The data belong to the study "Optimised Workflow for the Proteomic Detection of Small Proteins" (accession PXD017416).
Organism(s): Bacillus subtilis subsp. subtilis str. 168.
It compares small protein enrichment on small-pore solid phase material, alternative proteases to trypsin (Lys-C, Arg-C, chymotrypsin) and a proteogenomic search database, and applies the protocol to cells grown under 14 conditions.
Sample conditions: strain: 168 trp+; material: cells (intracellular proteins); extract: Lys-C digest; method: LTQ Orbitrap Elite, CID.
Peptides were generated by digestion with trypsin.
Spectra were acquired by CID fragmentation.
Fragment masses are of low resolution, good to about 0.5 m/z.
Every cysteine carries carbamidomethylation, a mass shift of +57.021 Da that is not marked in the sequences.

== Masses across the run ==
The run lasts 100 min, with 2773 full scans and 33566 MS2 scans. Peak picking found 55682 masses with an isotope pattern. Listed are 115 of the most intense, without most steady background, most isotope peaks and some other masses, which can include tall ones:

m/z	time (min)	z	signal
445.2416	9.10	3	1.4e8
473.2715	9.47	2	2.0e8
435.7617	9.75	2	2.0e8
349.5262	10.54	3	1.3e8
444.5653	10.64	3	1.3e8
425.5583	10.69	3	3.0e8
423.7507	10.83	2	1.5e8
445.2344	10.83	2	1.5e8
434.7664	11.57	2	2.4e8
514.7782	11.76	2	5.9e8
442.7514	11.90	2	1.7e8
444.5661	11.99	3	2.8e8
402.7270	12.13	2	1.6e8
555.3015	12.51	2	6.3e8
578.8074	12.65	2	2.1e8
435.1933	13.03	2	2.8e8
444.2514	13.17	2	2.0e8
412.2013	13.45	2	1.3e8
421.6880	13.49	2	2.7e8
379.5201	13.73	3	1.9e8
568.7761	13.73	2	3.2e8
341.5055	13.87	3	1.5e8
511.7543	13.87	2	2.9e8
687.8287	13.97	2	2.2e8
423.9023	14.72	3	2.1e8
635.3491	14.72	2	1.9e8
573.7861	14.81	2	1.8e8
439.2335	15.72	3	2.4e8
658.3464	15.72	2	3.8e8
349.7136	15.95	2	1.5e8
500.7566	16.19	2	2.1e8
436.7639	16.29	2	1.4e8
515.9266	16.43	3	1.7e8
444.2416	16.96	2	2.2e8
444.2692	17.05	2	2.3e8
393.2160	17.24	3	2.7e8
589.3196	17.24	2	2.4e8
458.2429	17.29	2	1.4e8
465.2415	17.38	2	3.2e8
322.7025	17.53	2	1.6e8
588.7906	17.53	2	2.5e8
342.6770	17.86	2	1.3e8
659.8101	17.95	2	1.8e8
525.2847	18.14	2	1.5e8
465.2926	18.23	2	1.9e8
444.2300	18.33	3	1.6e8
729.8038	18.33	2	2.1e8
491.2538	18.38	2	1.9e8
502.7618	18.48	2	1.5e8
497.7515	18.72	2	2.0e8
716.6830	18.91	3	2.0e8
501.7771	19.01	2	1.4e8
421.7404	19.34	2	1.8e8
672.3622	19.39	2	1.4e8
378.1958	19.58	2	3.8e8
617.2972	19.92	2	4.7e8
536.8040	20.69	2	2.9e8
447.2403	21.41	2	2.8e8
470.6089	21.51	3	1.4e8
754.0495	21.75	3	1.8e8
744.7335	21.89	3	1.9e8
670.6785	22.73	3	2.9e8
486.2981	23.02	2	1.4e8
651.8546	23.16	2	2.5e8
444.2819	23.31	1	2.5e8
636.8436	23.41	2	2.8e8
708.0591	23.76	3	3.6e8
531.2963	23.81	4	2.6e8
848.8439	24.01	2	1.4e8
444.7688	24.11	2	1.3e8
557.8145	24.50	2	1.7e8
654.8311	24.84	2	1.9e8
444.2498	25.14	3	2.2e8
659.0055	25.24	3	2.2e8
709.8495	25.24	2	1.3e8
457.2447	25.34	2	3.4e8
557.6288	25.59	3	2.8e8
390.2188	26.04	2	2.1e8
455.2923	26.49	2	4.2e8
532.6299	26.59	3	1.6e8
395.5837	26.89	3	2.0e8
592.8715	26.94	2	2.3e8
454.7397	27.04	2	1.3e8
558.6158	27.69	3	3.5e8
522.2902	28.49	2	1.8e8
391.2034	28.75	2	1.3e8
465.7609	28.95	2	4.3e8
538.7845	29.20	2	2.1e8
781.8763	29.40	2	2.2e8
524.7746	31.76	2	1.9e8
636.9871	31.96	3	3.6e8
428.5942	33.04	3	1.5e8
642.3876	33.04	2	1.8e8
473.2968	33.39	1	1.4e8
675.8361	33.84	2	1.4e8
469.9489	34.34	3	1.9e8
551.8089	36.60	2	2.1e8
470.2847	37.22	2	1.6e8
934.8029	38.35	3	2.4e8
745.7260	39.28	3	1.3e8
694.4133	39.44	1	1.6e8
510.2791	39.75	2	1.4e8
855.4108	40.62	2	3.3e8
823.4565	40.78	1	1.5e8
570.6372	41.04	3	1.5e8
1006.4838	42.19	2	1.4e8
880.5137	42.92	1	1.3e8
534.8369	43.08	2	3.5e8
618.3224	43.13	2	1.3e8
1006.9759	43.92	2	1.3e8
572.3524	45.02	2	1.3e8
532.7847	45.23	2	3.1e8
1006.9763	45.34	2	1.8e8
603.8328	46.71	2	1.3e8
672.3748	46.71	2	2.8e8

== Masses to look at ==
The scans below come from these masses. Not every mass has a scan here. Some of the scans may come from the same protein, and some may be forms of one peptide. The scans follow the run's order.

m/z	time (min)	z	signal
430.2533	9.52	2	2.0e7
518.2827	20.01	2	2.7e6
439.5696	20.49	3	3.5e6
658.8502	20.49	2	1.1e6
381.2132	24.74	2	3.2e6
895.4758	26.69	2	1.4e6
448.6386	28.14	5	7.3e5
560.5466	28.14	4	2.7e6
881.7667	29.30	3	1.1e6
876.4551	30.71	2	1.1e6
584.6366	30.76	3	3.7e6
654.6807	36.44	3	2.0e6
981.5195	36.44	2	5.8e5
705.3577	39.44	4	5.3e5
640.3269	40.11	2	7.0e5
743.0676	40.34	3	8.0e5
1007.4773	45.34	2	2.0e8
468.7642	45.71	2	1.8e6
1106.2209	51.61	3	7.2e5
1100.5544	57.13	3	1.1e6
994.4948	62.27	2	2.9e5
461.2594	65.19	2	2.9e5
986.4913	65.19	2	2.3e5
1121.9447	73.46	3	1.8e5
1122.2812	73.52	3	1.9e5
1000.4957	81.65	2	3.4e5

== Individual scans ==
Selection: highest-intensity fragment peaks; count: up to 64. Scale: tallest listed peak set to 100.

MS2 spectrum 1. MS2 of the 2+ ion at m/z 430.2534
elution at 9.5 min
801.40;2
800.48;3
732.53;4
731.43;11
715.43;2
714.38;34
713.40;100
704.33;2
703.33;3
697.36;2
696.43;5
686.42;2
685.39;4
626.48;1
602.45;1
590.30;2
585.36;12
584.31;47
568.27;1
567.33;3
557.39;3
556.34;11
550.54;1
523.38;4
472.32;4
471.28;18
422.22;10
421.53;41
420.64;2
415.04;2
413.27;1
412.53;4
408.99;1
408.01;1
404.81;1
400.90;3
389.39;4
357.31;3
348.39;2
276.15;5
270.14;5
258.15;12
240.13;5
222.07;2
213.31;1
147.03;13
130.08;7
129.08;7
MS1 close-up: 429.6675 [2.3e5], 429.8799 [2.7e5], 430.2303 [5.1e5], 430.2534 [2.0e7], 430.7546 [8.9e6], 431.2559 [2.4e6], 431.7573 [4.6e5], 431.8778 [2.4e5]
Matched peaks: 147.03 (y1); 276.15 (y2); 389.39 (y3); 590.30 (y5); 703.33 (y6); 270.14 (b2); 471.28 (b4); 584.31 (b5); 713.40 (b6); 130.08 (y1-NH3); 258.15 (y2-H2O); 567.33 (b5-NH3); 696.43 (b6-NH3); 556.34 (a5); 421.53 (precursor-H2O++); 422.22 (precursor-NH3++); 472.32 (b4 isotope); 568.27 (b5-NH3 isotope); 585.36 (b5 isotope); 697.36 (b6-NH3 isotope); 704.33 (y6 isotope); 714.38 (b6 isotope)
Best match: RLSNLEK
Match confidence: very strong, 99%

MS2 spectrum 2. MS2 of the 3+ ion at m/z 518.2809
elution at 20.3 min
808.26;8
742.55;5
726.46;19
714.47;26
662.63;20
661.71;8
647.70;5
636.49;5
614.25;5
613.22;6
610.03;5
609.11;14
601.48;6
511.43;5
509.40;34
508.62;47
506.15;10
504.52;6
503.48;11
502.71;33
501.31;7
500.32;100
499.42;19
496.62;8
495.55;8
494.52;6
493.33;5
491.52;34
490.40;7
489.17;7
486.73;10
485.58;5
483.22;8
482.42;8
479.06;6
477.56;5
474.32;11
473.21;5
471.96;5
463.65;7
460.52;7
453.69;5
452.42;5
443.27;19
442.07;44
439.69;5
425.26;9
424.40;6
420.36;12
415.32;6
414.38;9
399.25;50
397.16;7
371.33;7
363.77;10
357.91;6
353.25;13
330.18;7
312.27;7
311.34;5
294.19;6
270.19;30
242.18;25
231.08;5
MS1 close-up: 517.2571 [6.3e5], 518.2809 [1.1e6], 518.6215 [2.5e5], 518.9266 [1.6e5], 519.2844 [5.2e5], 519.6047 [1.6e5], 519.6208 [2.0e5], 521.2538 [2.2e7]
Matched peaks: nothing assigned
Best match: no confident match

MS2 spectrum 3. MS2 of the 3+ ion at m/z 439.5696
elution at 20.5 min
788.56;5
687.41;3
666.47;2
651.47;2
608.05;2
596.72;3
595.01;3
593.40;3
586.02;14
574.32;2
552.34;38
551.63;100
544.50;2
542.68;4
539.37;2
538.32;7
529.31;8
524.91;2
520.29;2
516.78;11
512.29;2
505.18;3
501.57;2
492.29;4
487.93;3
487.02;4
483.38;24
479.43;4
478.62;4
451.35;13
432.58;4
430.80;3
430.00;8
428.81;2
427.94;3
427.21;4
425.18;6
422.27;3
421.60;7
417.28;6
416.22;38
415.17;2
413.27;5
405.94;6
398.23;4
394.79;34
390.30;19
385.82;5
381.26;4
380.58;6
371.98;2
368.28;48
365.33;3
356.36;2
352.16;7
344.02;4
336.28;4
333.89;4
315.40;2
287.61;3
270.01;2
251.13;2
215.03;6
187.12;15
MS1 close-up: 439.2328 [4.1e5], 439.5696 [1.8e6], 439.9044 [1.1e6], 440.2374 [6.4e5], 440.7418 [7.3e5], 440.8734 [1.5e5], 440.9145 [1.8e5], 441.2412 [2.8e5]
Matched peaks: 416.22 (y4); 529.31 (y5); 390.30 (y7++); 483.38 (y9++); 551.63 (y10++); 368.28 (y10+++); 352.16 (b3); 538.32 (b5); 394.79 (b7++); 451.35 (b8++); 586.02 (b11++); 398.23 (y4-H2O); 512.29 (y5-NH3); 187.12 (a2); 417.28 (y4 isotope); 539.37 (b5 isotope)
Best match: TLHGEIHIPGDK
Match confidence: very strong, 99%

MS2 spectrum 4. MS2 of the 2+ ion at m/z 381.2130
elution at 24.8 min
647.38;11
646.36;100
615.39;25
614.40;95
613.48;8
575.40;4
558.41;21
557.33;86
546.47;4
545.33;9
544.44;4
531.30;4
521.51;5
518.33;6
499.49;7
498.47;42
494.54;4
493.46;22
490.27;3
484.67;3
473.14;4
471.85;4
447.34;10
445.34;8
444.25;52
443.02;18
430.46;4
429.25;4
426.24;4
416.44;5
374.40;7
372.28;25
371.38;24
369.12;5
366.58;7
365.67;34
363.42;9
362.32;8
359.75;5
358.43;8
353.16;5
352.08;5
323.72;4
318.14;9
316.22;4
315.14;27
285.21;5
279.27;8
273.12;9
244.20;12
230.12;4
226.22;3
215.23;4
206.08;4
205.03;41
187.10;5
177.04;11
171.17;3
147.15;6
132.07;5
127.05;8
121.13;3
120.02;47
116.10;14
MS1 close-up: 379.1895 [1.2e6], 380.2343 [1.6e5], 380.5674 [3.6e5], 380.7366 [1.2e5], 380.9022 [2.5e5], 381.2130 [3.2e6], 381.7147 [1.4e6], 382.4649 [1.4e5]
Matched peaks: 147.15 (y1); 244.20 (y2); 315.14 (y3); 444.25 (y4); 557.33 (y5); 614.40 (y6); 205.03 (b2); 318.14 (b3); 447.34 (b4); 518.33 (b5); 226.22 (y2-H2O); 426.24 (y4-H2O); 187.10 (b2-H2O); 429.25 (b4-H2O); 177.04 (a2); 490.27 (a5); 372.28 (precursor-H2O++); 445.34 (y4 isotope); 558.41 (y5 isotope)
Best match: FGLEAPK
Match confidence: very strong, 99%

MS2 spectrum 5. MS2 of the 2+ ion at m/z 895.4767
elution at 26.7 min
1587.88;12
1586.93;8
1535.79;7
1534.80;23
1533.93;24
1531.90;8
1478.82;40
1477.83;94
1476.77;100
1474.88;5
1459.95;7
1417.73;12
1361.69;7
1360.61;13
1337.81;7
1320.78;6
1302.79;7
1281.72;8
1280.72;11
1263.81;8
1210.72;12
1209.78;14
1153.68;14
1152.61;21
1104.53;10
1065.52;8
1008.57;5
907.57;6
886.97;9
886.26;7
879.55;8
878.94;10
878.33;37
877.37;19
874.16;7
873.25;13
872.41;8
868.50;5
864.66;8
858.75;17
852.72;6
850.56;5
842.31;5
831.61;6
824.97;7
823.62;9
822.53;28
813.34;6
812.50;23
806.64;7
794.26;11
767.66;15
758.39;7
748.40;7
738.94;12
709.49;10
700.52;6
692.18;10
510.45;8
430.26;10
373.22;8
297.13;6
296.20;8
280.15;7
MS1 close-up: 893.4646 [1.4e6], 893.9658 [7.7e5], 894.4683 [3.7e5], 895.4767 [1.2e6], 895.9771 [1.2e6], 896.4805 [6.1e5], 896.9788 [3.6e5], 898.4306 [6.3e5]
Matched peaks: nothing assigned
Best match: none found

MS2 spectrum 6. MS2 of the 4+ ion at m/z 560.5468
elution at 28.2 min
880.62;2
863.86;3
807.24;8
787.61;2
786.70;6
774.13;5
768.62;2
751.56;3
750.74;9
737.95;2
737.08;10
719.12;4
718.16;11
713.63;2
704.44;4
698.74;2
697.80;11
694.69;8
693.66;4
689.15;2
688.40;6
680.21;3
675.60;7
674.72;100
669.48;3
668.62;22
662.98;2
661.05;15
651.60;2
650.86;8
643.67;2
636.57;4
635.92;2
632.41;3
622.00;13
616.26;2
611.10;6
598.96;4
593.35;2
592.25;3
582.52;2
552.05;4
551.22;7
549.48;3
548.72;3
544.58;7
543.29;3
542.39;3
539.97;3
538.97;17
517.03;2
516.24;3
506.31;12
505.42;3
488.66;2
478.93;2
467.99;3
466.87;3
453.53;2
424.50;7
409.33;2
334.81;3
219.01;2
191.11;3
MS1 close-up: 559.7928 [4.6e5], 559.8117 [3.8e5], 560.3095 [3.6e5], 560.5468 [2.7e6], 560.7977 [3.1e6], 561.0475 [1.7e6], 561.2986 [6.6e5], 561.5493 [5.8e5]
Matched peaks: 880.62 (y7); 538.97 (y9++); 750.74 (y13++); 650.86 (y17+++); 674.72 (y18+++); 718.16 (y19+++); 219.01 (b2); 737.08 (b14++); 191.11 (a2); 622.00 (b12-H2O++ or y16+++); 668.62 (y5 or y18-H2O+++)
Best match: SMASHILNDGHPVLVYTRTK
Match confidence: very strong, 99%

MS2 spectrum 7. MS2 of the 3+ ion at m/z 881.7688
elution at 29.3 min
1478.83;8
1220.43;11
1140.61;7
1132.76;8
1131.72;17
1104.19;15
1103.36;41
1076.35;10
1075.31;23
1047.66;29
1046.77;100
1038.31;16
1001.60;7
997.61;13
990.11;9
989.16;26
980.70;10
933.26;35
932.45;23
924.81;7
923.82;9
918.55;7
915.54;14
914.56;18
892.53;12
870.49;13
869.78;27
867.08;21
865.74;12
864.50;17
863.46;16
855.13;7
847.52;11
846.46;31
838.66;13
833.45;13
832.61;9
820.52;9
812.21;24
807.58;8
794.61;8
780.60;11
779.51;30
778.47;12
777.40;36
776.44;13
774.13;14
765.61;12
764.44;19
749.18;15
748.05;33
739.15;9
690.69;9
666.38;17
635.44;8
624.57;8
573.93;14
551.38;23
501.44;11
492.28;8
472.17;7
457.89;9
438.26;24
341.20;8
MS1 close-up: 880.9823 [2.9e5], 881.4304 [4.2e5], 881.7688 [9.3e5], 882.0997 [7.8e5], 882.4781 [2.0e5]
Matched peaks: nothing assigned
Best match: none found

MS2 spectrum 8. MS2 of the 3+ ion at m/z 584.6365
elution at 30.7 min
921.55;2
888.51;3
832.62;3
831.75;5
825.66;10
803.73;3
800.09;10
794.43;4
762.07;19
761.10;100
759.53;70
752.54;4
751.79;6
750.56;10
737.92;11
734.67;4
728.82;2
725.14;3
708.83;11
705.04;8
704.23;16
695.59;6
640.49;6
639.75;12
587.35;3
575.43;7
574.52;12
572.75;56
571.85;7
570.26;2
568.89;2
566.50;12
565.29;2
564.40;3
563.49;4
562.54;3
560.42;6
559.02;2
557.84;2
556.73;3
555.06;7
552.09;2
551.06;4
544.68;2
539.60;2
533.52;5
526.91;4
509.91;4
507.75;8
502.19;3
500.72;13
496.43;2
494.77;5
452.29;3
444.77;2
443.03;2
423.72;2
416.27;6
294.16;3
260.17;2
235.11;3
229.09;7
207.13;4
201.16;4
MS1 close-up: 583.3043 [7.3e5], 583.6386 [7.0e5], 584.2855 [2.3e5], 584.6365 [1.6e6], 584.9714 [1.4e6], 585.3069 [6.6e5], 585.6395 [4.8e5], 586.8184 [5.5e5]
Matched peaks: 260.17 (y2); 587.35 (y5); 888.51 (y8); 444.77 (y8++); 708.83 (y13++); 759.53 (y14++); 235.11 (b2); 921.55 (b9); 750.56 (y14-H2O++); 574.52 (b11-H2O++); 737.92 (b14-H2O++); 207.13 (a2); 500.72 (b10-H2O++ or y14-H2O+++)
Best match: AYTTRVGDGPFPTELK
Match confidence: very strong, 99%

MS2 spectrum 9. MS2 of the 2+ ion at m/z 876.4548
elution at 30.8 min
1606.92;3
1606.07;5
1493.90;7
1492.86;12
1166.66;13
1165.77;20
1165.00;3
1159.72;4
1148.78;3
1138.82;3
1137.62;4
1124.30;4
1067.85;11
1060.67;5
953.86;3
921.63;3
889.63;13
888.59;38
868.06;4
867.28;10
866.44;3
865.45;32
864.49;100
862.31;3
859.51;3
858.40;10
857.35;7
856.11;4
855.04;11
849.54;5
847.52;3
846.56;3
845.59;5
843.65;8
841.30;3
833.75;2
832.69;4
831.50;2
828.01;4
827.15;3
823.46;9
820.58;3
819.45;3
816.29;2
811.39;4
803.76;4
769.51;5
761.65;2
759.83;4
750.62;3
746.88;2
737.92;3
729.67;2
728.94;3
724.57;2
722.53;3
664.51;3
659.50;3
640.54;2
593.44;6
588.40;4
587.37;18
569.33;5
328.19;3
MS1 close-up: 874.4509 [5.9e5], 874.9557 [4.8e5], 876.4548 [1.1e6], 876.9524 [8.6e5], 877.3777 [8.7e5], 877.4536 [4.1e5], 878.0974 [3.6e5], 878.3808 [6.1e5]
The same neutral mass as scan 8, in a different charge state and at about the same time. Recurring here: that scan's b9, y5 and y8.
Matched peaks: 587.37 (y5); 831.50 (y7); 888.59 (y8); 1060.67 (y10); 1159.72 (y11); 593.44 (b5); 864.49 (b8); 921.63 (b9); 1165.77 (b11); 1492.86 (b14); 847.52 (b8-NH3); 1148.78 (b11-NH3); 664.51 (a6); 867.28 (precursor-H2O++); 588.40 (y5 isotope); 865.45 (b8 isotope); 889.63 (y8 isotope); 1166.66 (b11 isotope); 1493.90 (b14 isotope)
Best match: AYTTRVGDGPFPTELK
Match confidence: very strong, 99%

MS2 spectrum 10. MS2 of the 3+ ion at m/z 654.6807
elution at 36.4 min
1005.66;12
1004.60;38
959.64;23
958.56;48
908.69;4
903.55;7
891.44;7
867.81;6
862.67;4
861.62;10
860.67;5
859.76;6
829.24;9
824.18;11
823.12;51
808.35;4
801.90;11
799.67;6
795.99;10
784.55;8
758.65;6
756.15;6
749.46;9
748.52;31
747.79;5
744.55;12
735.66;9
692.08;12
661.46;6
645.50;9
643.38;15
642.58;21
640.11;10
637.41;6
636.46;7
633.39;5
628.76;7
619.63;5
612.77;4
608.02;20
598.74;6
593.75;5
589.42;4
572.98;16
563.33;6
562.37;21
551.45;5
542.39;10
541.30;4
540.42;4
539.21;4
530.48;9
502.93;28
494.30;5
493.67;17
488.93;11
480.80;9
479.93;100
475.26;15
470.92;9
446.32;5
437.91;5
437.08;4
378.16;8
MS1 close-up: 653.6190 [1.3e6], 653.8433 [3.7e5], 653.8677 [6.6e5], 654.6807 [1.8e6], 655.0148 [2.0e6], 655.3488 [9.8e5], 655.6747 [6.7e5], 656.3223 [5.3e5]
Matched peaks: 475.26 (y5); 562.37 (y6); 661.46 (y7); 748.52 (y8); 861.62 (y9); 958.56 (y10); 479.93 (y10++); 530.48 (y11++); 903.55 (b9); 1004.60 (b10); 502.93 (b10++); 551.45 (b11++); 608.02 (b12++); 744.55 (b15++); 908.69 (b19++); 642.58 (b13-H2O++); 692.08 (b14-H2O++); 735.66 (b15-H2O++); 542.39 (b11-H2O++ or a6); 563.33 (y6 isotope); 749.46 (y8 isotope); 862.67 (y9 isotope); 959.64 (y10 isotope); 1005.66 (b10 isotope)
Best match: IDGRAGGEFTPLSVSGASLK
Match confidence: very strong, 99%

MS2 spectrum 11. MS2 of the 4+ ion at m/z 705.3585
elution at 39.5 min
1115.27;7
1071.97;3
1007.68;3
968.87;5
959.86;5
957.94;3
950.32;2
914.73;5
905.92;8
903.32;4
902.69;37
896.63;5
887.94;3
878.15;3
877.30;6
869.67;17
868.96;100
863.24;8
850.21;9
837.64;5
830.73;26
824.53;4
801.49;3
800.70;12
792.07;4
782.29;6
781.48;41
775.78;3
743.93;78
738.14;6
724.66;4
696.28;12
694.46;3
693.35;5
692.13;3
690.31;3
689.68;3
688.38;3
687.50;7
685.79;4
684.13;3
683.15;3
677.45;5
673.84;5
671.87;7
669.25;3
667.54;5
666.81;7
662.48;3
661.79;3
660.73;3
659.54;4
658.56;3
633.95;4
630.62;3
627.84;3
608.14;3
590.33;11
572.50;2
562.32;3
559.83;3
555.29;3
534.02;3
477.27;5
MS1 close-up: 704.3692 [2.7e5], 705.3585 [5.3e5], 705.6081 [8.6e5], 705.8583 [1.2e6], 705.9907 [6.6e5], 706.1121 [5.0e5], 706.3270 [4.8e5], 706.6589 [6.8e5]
Matched peaks: 555.29 (y5); 800.70 (y15++); 850.21 (y16++); 781.48 (y22+++); 830.73 (y23+++); 868.96 (y24+++); 902.69 (y25+++); 477.27 (b4); 590.33 (b5); 677.45 (b6); 743.93 (y14++ or y21+++); 905.92 (y17-H2O++ or y17-NH3++)
Best match: ITDFLSENAEVIARYQGGNNAGHTIK
Match confidence: very strong, 99%

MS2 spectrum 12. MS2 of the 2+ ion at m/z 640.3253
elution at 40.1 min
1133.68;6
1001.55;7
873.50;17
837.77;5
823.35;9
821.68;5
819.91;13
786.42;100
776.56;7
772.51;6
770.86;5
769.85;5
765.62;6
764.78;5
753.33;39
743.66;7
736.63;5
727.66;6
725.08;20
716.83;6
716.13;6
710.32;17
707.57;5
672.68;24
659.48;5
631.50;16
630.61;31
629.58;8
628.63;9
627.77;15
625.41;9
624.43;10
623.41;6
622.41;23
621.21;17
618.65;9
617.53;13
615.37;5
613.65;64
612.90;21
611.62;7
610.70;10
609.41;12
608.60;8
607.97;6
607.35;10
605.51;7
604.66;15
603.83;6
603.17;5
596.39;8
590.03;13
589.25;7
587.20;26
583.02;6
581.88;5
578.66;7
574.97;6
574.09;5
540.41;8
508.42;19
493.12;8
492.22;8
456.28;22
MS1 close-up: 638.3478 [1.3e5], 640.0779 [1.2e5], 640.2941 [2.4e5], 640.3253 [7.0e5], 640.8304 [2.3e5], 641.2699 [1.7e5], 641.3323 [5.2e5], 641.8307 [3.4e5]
Matched peaks: 659.48 (y5); 772.51 (y6); 1001.55 (y8); 574.97 (y9++); 508.42 (b4); 621.21 (b5); 1133.68 (b9); 873.50 (y7 or b7)
Best match: MFQTLDHFLK
Match confidence: strong, 90%

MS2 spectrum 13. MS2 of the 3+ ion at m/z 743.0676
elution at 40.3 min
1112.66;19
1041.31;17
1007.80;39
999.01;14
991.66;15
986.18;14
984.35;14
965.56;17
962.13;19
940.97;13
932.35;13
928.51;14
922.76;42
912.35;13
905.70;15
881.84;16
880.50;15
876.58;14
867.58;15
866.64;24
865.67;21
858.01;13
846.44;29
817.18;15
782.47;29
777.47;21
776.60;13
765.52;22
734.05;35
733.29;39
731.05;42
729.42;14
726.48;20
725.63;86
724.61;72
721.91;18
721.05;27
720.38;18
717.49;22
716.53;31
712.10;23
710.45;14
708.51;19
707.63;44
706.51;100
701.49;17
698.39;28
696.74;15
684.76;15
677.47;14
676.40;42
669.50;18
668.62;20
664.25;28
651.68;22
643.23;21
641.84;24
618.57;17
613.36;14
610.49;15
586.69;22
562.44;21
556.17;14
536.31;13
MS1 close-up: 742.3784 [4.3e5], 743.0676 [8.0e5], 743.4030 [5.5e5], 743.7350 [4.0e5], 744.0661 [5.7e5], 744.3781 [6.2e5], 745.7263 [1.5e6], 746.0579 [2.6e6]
Matched peaks: 536.31 (y5); 664.25 (y6); 777.47 (y7); 876.58 (y8); 991.66 (y9); 817.18 (y15++); 865.67 (y16++); 922.76 (y17++); 1007.80 (y19++); 562.44 (b11++); 676.40 (b13++); 782.47 (b15++); 846.44 (b16++); 1041.31 (b20++)
Best match: NVGLNPTRTGIIDVLQNM[Oxidation]GAK
Match confidence: very strong, 99%

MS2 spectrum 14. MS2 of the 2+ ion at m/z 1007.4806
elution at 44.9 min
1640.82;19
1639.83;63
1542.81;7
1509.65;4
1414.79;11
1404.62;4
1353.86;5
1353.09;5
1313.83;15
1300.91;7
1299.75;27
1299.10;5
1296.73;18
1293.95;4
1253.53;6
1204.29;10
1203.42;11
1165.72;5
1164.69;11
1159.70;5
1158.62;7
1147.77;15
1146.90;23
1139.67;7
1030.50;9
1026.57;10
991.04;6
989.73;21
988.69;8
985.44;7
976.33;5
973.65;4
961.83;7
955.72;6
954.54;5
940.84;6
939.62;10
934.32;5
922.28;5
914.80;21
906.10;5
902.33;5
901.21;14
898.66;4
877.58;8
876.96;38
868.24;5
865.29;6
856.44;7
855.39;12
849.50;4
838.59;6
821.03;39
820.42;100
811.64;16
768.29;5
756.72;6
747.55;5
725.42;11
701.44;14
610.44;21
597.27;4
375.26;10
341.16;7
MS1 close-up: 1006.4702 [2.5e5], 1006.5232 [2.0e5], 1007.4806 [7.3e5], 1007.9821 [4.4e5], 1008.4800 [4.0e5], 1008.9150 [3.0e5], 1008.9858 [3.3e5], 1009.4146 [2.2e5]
Matched peaks: 610.44 (y4); 725.42 (y5); 838.59 (y6); 939.62 (y7); 1026.57 (y8); 1139.67 (y9); 1299.75 (y10); 1414.79 (y11); 1542.81 (y13); 1639.83 (y14); 820.42 (y14++); 876.96 (y15++); 375.26 (b3); 988.69 (b9); 1404.62 (b13); 811.64 (y14-H2O++); 1158.62 (b11-H2O); 1300.91 (y10 isotope); 1640.82 (y14 isotope)
Best match: NFLPGADCLSTIDCFRK
Match confidence: very strong, 99%

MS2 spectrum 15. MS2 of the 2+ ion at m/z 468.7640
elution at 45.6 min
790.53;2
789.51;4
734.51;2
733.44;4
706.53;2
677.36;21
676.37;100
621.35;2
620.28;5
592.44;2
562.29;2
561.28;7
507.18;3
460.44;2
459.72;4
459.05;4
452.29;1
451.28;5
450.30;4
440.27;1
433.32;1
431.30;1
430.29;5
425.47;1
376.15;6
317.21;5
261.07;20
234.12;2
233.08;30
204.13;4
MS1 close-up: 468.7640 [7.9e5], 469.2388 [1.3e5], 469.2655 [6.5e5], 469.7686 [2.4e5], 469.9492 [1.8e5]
Matched peaks: nothing assigned
Best match: unidentified

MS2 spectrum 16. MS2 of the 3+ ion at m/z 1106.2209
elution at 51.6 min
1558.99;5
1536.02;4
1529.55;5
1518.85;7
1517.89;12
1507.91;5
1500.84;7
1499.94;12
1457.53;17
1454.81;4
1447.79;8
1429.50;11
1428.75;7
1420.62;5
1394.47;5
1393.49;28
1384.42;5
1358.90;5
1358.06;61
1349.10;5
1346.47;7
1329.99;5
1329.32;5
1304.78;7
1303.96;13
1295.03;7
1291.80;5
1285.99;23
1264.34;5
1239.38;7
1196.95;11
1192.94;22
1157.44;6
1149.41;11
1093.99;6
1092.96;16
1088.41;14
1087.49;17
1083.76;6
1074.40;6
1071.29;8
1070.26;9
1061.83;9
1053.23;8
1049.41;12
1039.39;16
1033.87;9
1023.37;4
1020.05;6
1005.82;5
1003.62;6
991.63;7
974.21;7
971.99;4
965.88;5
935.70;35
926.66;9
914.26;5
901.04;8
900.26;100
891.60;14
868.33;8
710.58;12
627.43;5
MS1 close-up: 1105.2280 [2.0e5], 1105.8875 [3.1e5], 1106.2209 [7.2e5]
Matched peaks: 710.58 (y6); 900.26 (y15++); 935.70 (y16++); 1049.41 (y18++); 1092.96 (y19++); 1149.41 (y20++); 1192.94 (y21++); 1285.99 (y22++); 1358.06 (y24++); 1393.49 (y25++); 1429.50 (y26++); 1457.53 (y27++); 1558.99 (y29++); 1447.79 (b15); 1303.96 (b25++); 1454.81 (b28++); 926.66 (y16-H2O++)
Best match: SITTGAAGSWSLSN[Deamidated]LAPRM[Oxidation]LQGNFEPGFYVK
Match confidence: weak, 40%
Other candidates: SITTGAAGSWSLSNLAPRM[Oxidation]LQ[Deamidated]GNFEPGFYVK [very weak, 25%]; SITTGAAGSWSLSNLAPRM[Oxidation]LQGNFEPGFYVK isolated at M+1 [very weak, 15%]; SITTGAAGSWSLSNLAPRM[Oxidation]LQGN[Deamidated]FEPGFYVK [very weak, 10%]
The 1 Da shift has two readings: isotope or deamidation.

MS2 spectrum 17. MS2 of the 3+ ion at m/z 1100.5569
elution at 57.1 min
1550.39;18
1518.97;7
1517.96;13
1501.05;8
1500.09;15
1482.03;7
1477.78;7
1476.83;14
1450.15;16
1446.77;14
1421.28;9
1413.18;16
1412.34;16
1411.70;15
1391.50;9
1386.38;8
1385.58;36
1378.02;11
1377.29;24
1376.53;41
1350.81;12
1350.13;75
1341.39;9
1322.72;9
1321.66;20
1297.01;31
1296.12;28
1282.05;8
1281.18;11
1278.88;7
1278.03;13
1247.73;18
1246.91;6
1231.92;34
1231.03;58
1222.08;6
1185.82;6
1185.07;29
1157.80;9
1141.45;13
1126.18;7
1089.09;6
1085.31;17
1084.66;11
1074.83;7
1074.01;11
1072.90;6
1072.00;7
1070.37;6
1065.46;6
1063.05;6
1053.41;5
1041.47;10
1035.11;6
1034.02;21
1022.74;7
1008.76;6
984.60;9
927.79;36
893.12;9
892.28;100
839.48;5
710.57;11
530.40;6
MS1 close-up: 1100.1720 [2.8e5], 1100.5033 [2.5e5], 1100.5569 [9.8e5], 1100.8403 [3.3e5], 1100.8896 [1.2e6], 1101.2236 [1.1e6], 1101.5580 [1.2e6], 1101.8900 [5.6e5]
Matched peaks: 710.57 (y6); 839.48 (y7); 892.28 (y15++); 927.79 (y16++); 1041.47 (y18++); 1084.66 (y19++); 1141.45 (y20++); 1185.07 (y21++); 1278.03 (y22++); 1321.66 (y23++); 1350.13 (y24++); 1385.58 (y25++); 1500.09 (y28++); 1550.39 (y29++); 1034.02 (y29+++); 1446.77 (b15); 1517.96 (b16); 1231.03 (b24++); 1296.12 (b25++); 1411.70 (y26-H2O++); 1063.05 (b21-H2O++); 1222.08 (b24-H2O++); 1157.80 (b23++ or y10); 1518.97 (b16 isotope)
Best match: SITTGAAGSWSLSNLAPRMLQGNFEPGFYVK
Match confidence: very strong, 99%

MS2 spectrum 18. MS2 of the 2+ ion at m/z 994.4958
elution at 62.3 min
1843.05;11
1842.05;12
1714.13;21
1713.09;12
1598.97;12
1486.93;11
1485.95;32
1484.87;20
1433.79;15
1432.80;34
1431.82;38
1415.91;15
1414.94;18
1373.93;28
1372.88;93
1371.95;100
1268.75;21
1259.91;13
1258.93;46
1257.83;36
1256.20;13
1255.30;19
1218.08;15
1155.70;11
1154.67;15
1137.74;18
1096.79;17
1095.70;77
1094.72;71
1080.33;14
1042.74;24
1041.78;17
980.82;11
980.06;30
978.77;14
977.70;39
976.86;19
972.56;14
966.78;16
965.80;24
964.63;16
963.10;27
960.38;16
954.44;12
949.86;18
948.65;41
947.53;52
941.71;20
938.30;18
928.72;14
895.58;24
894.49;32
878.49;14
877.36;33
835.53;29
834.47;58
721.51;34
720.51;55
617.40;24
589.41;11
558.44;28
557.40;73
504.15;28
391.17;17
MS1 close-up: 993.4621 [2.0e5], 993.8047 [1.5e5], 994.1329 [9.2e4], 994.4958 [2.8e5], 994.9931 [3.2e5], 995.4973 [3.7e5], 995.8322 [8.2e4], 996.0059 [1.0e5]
Matched peaks: 557.40 (y5); 720.51 (y6); 834.47 (y7); 947.53 (y8); 1094.72 (y9); 1257.83 (y10); 1371.95 (y11); 1484.87 (y12); 1713.09 (y14); 391.17 (b3); 504.15 (b4); 617.40 (b5); 894.49 (b7); 1041.78 (b8); 1154.67 (b9); 1268.75 (b10); 1431.82 (b11); 1842.05 (b15); 877.36 (b7-NH3); 1137.74 (b9-NH3); 589.41 (a5); 558.44 (y5 isotope); 835.53 (y7 isotope); 878.49 (b7-NH3 isotope); 1155.70 (b9 isotope); 1372.88 (y11 isotope); 1432.80 (b11 isotope); 1843.05 (b15 isotope)
Best match: M[Oxidation]QDLINYFLNYPEALK
Match confidence: very strong, 99%

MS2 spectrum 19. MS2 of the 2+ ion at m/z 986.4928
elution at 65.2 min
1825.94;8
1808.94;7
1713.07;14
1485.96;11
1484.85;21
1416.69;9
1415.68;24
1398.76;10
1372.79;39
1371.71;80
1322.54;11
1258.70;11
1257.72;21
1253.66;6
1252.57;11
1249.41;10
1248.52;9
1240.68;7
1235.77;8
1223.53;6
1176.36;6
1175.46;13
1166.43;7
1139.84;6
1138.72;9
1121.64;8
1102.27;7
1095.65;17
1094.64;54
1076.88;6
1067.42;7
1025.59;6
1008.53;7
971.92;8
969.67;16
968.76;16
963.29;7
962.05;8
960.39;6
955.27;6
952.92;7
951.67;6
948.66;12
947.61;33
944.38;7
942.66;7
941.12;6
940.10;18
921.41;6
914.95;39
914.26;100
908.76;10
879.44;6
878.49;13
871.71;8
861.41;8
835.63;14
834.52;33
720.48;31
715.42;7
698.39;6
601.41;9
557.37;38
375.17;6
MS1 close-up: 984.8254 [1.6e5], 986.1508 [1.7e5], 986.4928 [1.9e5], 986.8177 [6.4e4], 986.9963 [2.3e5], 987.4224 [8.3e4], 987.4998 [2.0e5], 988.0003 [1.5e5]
Against scan 18, the neutral mass is about 16.01 Da lighter. The peaks in common include that scan's y6, y7, y8, y9, y10, y11, y12 and y14. Moved by the same mass: that scan's b3 to 375.17, b5 to 601.41, b7 to 878.49, b8 to 1025.59, b9 to 1138.72.
Matched peaks: 557.37 (y5); 720.48 (y6); 834.52 (y7); 947.61 (y8); 1094.64 (y9); 1257.72 (y10); 1371.71 (y11); 1484.85 (y12); 1713.07 (y14); 375.17 (b3); 601.41 (b5); 715.42 (b6); 878.49 (b7); 1025.59 (b8); 1138.72 (b9); 1252.57 (b10); 1415.68 (b11); 1825.94 (b15); 1240.68 (y10-NH3); 698.39 (b6-NH3); 861.41 (b7-NH3); 1008.53 (b8-NH3); 1121.64 (b9-NH3); 1235.77 (b10-NH3); 1398.76 (b11-NH3); 1808.94 (b15-NH3); 835.63 (y7 isotope); 879.44 (b7 isotope); 948.66 (y8 isotope); 1095.65 (y9 isotope); 1139.84 (b9 isotope); 1253.66 (b10 isotope); 1258.70 (y10 isotope); 1372.79 (y11 isotope); 1416.69 (b11 isotope); 1485.96 (y12 isotope)
Best match: MQDLINYFLNYPEALK
Match confidence: very strong, 99%

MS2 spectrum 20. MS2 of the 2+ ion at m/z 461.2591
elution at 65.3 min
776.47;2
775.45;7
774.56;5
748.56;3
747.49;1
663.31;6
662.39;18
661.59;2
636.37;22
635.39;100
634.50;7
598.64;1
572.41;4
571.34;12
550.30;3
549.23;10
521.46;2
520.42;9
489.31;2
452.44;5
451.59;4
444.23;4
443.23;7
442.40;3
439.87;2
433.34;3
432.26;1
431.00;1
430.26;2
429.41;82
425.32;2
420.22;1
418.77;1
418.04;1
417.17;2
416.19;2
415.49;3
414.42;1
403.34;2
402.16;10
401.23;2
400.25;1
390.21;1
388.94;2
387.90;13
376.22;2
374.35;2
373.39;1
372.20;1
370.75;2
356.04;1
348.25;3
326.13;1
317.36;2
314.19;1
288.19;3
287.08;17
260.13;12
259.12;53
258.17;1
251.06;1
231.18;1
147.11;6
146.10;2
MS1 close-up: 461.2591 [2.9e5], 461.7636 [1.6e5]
Matched peaks: 147.11 (y1); 520.42 (y4); 635.39 (y5); 748.56 (y6); 287.08 (b2); 402.16 (b3); 549.23 (b4); 662.39 (b5); 775.45 (b6); 259.12 (a2); 374.35 (a3); 452.44 (precursor-H2O++); 403.34 (b3 isotope); 521.46 (y4 isotope); 550.30 (b4 isotope); 636.37 (y5 isotope); 663.31 (b5 isotope); 776.47 (b6 isotope)
Best match: [Delta:H(2)C(2)]-FLDM[Oxidation]IIK
Match confidence: strong, 85%

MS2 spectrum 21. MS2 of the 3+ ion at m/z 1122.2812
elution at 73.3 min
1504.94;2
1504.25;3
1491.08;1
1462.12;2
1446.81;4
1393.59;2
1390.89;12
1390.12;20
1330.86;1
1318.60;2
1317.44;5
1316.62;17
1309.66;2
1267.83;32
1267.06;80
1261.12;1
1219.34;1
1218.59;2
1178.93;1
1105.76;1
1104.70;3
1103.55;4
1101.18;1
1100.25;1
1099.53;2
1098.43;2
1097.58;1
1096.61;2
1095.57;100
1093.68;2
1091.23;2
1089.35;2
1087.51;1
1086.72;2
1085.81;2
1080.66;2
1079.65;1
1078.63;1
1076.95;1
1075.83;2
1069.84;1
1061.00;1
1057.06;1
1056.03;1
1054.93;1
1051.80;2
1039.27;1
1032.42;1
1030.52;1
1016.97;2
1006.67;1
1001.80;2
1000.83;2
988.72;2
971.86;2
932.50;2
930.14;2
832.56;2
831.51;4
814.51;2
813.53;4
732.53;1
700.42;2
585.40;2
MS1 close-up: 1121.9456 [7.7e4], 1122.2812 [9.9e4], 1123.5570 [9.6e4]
Matched peaks: 1267.06 (y25++); 1390.12 (y27++); 1504.25 (y29++); 831.51 (b8); 1316.62 (y26++ or b27-H2O++); 832.56 (b8 isotope)
Best match: LTAADIFVPGDISSAAFFLAAGAMVPN[Deamidated]SRIVLK isolated at M+1
Match confidence: moderate, 75%
Other candidates: LTAADIFVPGDISSAAFFLAAGAMVPNSRIVLK isolated at M+2 [very weak, 15%]
The 1 Da shift has two readings: isotope or deamidation.

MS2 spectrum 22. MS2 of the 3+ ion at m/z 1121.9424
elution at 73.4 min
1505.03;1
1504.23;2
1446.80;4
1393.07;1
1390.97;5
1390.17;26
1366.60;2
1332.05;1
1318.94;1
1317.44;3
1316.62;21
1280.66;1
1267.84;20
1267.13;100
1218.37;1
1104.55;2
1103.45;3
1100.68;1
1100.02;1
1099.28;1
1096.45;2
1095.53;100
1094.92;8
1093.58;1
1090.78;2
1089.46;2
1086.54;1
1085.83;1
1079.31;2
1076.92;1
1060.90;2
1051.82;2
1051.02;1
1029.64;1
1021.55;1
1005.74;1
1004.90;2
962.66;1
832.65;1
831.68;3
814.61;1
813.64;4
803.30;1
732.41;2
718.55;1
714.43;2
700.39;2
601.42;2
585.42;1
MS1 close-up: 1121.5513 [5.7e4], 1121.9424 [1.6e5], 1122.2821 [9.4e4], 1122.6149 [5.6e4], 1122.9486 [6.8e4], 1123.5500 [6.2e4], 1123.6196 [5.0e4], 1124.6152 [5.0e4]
Matched peaks: 1267.13 (y25++); 1390.17 (y27++); 1504.23 (y29++); 831.68 (b8); 1095.53 (b23-H2O++); 1316.62 (y26++ or b27-H2O++); 832.65 (b8 isotope)
Best match: LTAADIFVPGDISSAAFFLAAGAMVPN[Deamidated]SRIVLK
Match confidence: weak, 50%

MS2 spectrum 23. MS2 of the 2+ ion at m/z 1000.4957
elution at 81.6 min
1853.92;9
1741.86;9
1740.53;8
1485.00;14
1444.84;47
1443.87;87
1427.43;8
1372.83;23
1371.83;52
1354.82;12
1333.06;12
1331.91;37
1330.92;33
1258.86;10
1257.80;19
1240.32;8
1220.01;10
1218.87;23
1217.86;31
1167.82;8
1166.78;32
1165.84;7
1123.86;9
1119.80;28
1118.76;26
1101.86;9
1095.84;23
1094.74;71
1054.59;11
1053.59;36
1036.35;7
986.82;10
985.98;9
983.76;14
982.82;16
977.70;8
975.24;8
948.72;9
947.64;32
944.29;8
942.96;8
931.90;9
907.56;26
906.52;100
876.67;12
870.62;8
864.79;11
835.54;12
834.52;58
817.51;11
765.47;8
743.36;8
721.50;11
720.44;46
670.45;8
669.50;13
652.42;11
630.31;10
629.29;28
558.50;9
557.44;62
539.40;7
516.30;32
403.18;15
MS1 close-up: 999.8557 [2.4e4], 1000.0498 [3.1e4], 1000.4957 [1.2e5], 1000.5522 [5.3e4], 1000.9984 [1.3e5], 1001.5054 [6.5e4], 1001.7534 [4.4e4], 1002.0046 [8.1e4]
Relative to scan 19, this peptide measures about 28.01 Da heavier. The peaks in common include that scan's y5, y6, y7, y8, y9, y10, y11 and y12. Moved by the same mass: scan 19's b3 to 403.18, b6 to 743.36, b7 to 906.52, b8 to 1053.59, b9 to 1166.78.
Matched peaks: 557.44 (y5); 720.44 (y6); 834.52 (y7); 947.64 (y8); 1094.74 (y9); 1257.80 (y10); 1371.83 (y11); 1485.00 (y12); 403.18 (b3); 516.30 (b4); 743.36 (b6); 906.52 (b7); 1053.59 (b8); 1166.78 (b9); 1443.87 (b11); 1853.92 (b15); 539.40 (y5-H2O); 817.51 (y7-NH3); 1354.82 (y11-NH3); 558.50 (y5 isotope); 721.50 (y6 isotope); 835.54 (y7 isotope); 907.56 (b7 isotope); 948.72 (y8 isotope); 1054.59 (b8 isotope); 1095.84 (y9 isotope); 1167.82 (b9 isotope); 1258.86 (y10 isotope); 1372.83 (y11 isotope); 1444.84 (b11 isotope)
Best match: [Formyl]-MQDLINYFLNYPEALK
Match confidence: strong, 90%

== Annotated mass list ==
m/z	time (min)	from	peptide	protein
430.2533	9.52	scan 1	RLSNLEK	gpsB
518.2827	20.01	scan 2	not assigned	-
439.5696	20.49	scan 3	TLHGEIHIPGDK	aroA
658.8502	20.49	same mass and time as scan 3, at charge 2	TLHGEIHIPGDK	aroA
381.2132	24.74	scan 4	FGLEAPK	yrdA
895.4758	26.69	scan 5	not assigned	-
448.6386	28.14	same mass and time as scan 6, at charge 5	SMASHILNDGHPVLVYTRTK	ykwC
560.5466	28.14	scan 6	SMASHILNDGHPVLVYTRTK	ykwC
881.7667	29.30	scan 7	not assigned	-
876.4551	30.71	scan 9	AYTTRVGDGPFPTELK	purA
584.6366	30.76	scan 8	AYTTRVGDGPFPTELK	purA
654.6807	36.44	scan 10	IDGRAGGEFTPLSVSGASLK	aroA
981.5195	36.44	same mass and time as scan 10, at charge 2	IDGRAGGEFTPLSVSGASLK	aroA
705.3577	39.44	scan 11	ITDFLSENAEVIARYQGGNNAGHTIK	purA
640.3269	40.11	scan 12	MFQTLDHFLK	yrdA
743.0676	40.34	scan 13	NVGLNPTRTGIIDVLQNM[Oxidation]GAK	aroA
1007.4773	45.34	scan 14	NFLPGADCLSTIDCFRK	aroA
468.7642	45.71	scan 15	not assigned	-
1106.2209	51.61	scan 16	SITTGAAGSWSLSN[Deamidated]LAPRM[Oxidation]LQGNFEPGFYVK (uncertain)	ykwC
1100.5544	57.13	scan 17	SITTGAAGSWSLSNLAPRMLQGNFEPGFYVK	ykwC
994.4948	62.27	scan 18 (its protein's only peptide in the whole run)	M[Oxidation]QDLINYFLNYPEALK	comX (rests on one peptide)
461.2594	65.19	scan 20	[Delta:H(2)C(2)]-FLDM[Oxidation]IIK	gpsB
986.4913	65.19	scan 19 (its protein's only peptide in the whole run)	MQDLINYFLNYPEALK	comX (rests on one peptide)
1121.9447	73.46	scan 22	LTAADIFVPGDISSAAFFLAAGAMVPN[Deamidated]SRIVLK (uncertain)	aroA, if the peptide is right
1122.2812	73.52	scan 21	LTAADIFVPGDISSAAFFLAAGAMVPN[Deamidated]SRIVLK isolated at M+1 (uncertain)	aroA
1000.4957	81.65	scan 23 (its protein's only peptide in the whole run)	[Formyl]-MQDLINYFLNYPEALK	comX (rests on one peptide)

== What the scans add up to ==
- Scans 1 and 20: 2 peptides of Cell cycle protein GpsB (gpsB, P0CI74). These scans cover residues 33-39 and 83-89 of its 98 residues.
- Scans 3, 10, 13, 14 and 21: 5 peptides of 3-phosphoshikimate 1-carboxyvinyltransferase (aroA, P20691). These scans cover residues 8-19, 40-56, 135-154 and 220-273 of its 428 residues. Scan 22 may belong here too.
- Scans 4 and 12: 2 peptides of Uncharacterized protein YrdA (yrdA, O07079). These scans cover residues 1-10 and 160-166 of its 167 residues.
- Scans 6, 16 and 17: 2 peptides of Uncharacterized oxidoreductase YkwC (ykwC, O34948). These scans cover residues 16-35 and 206-236 of its 288 residues.
- Scans 8, 9 and 11: 2 peptides of Adenylosuccinate synthetase (purA, P29726). These scans cover residues 19-44 and 267-282 of its 430 residues.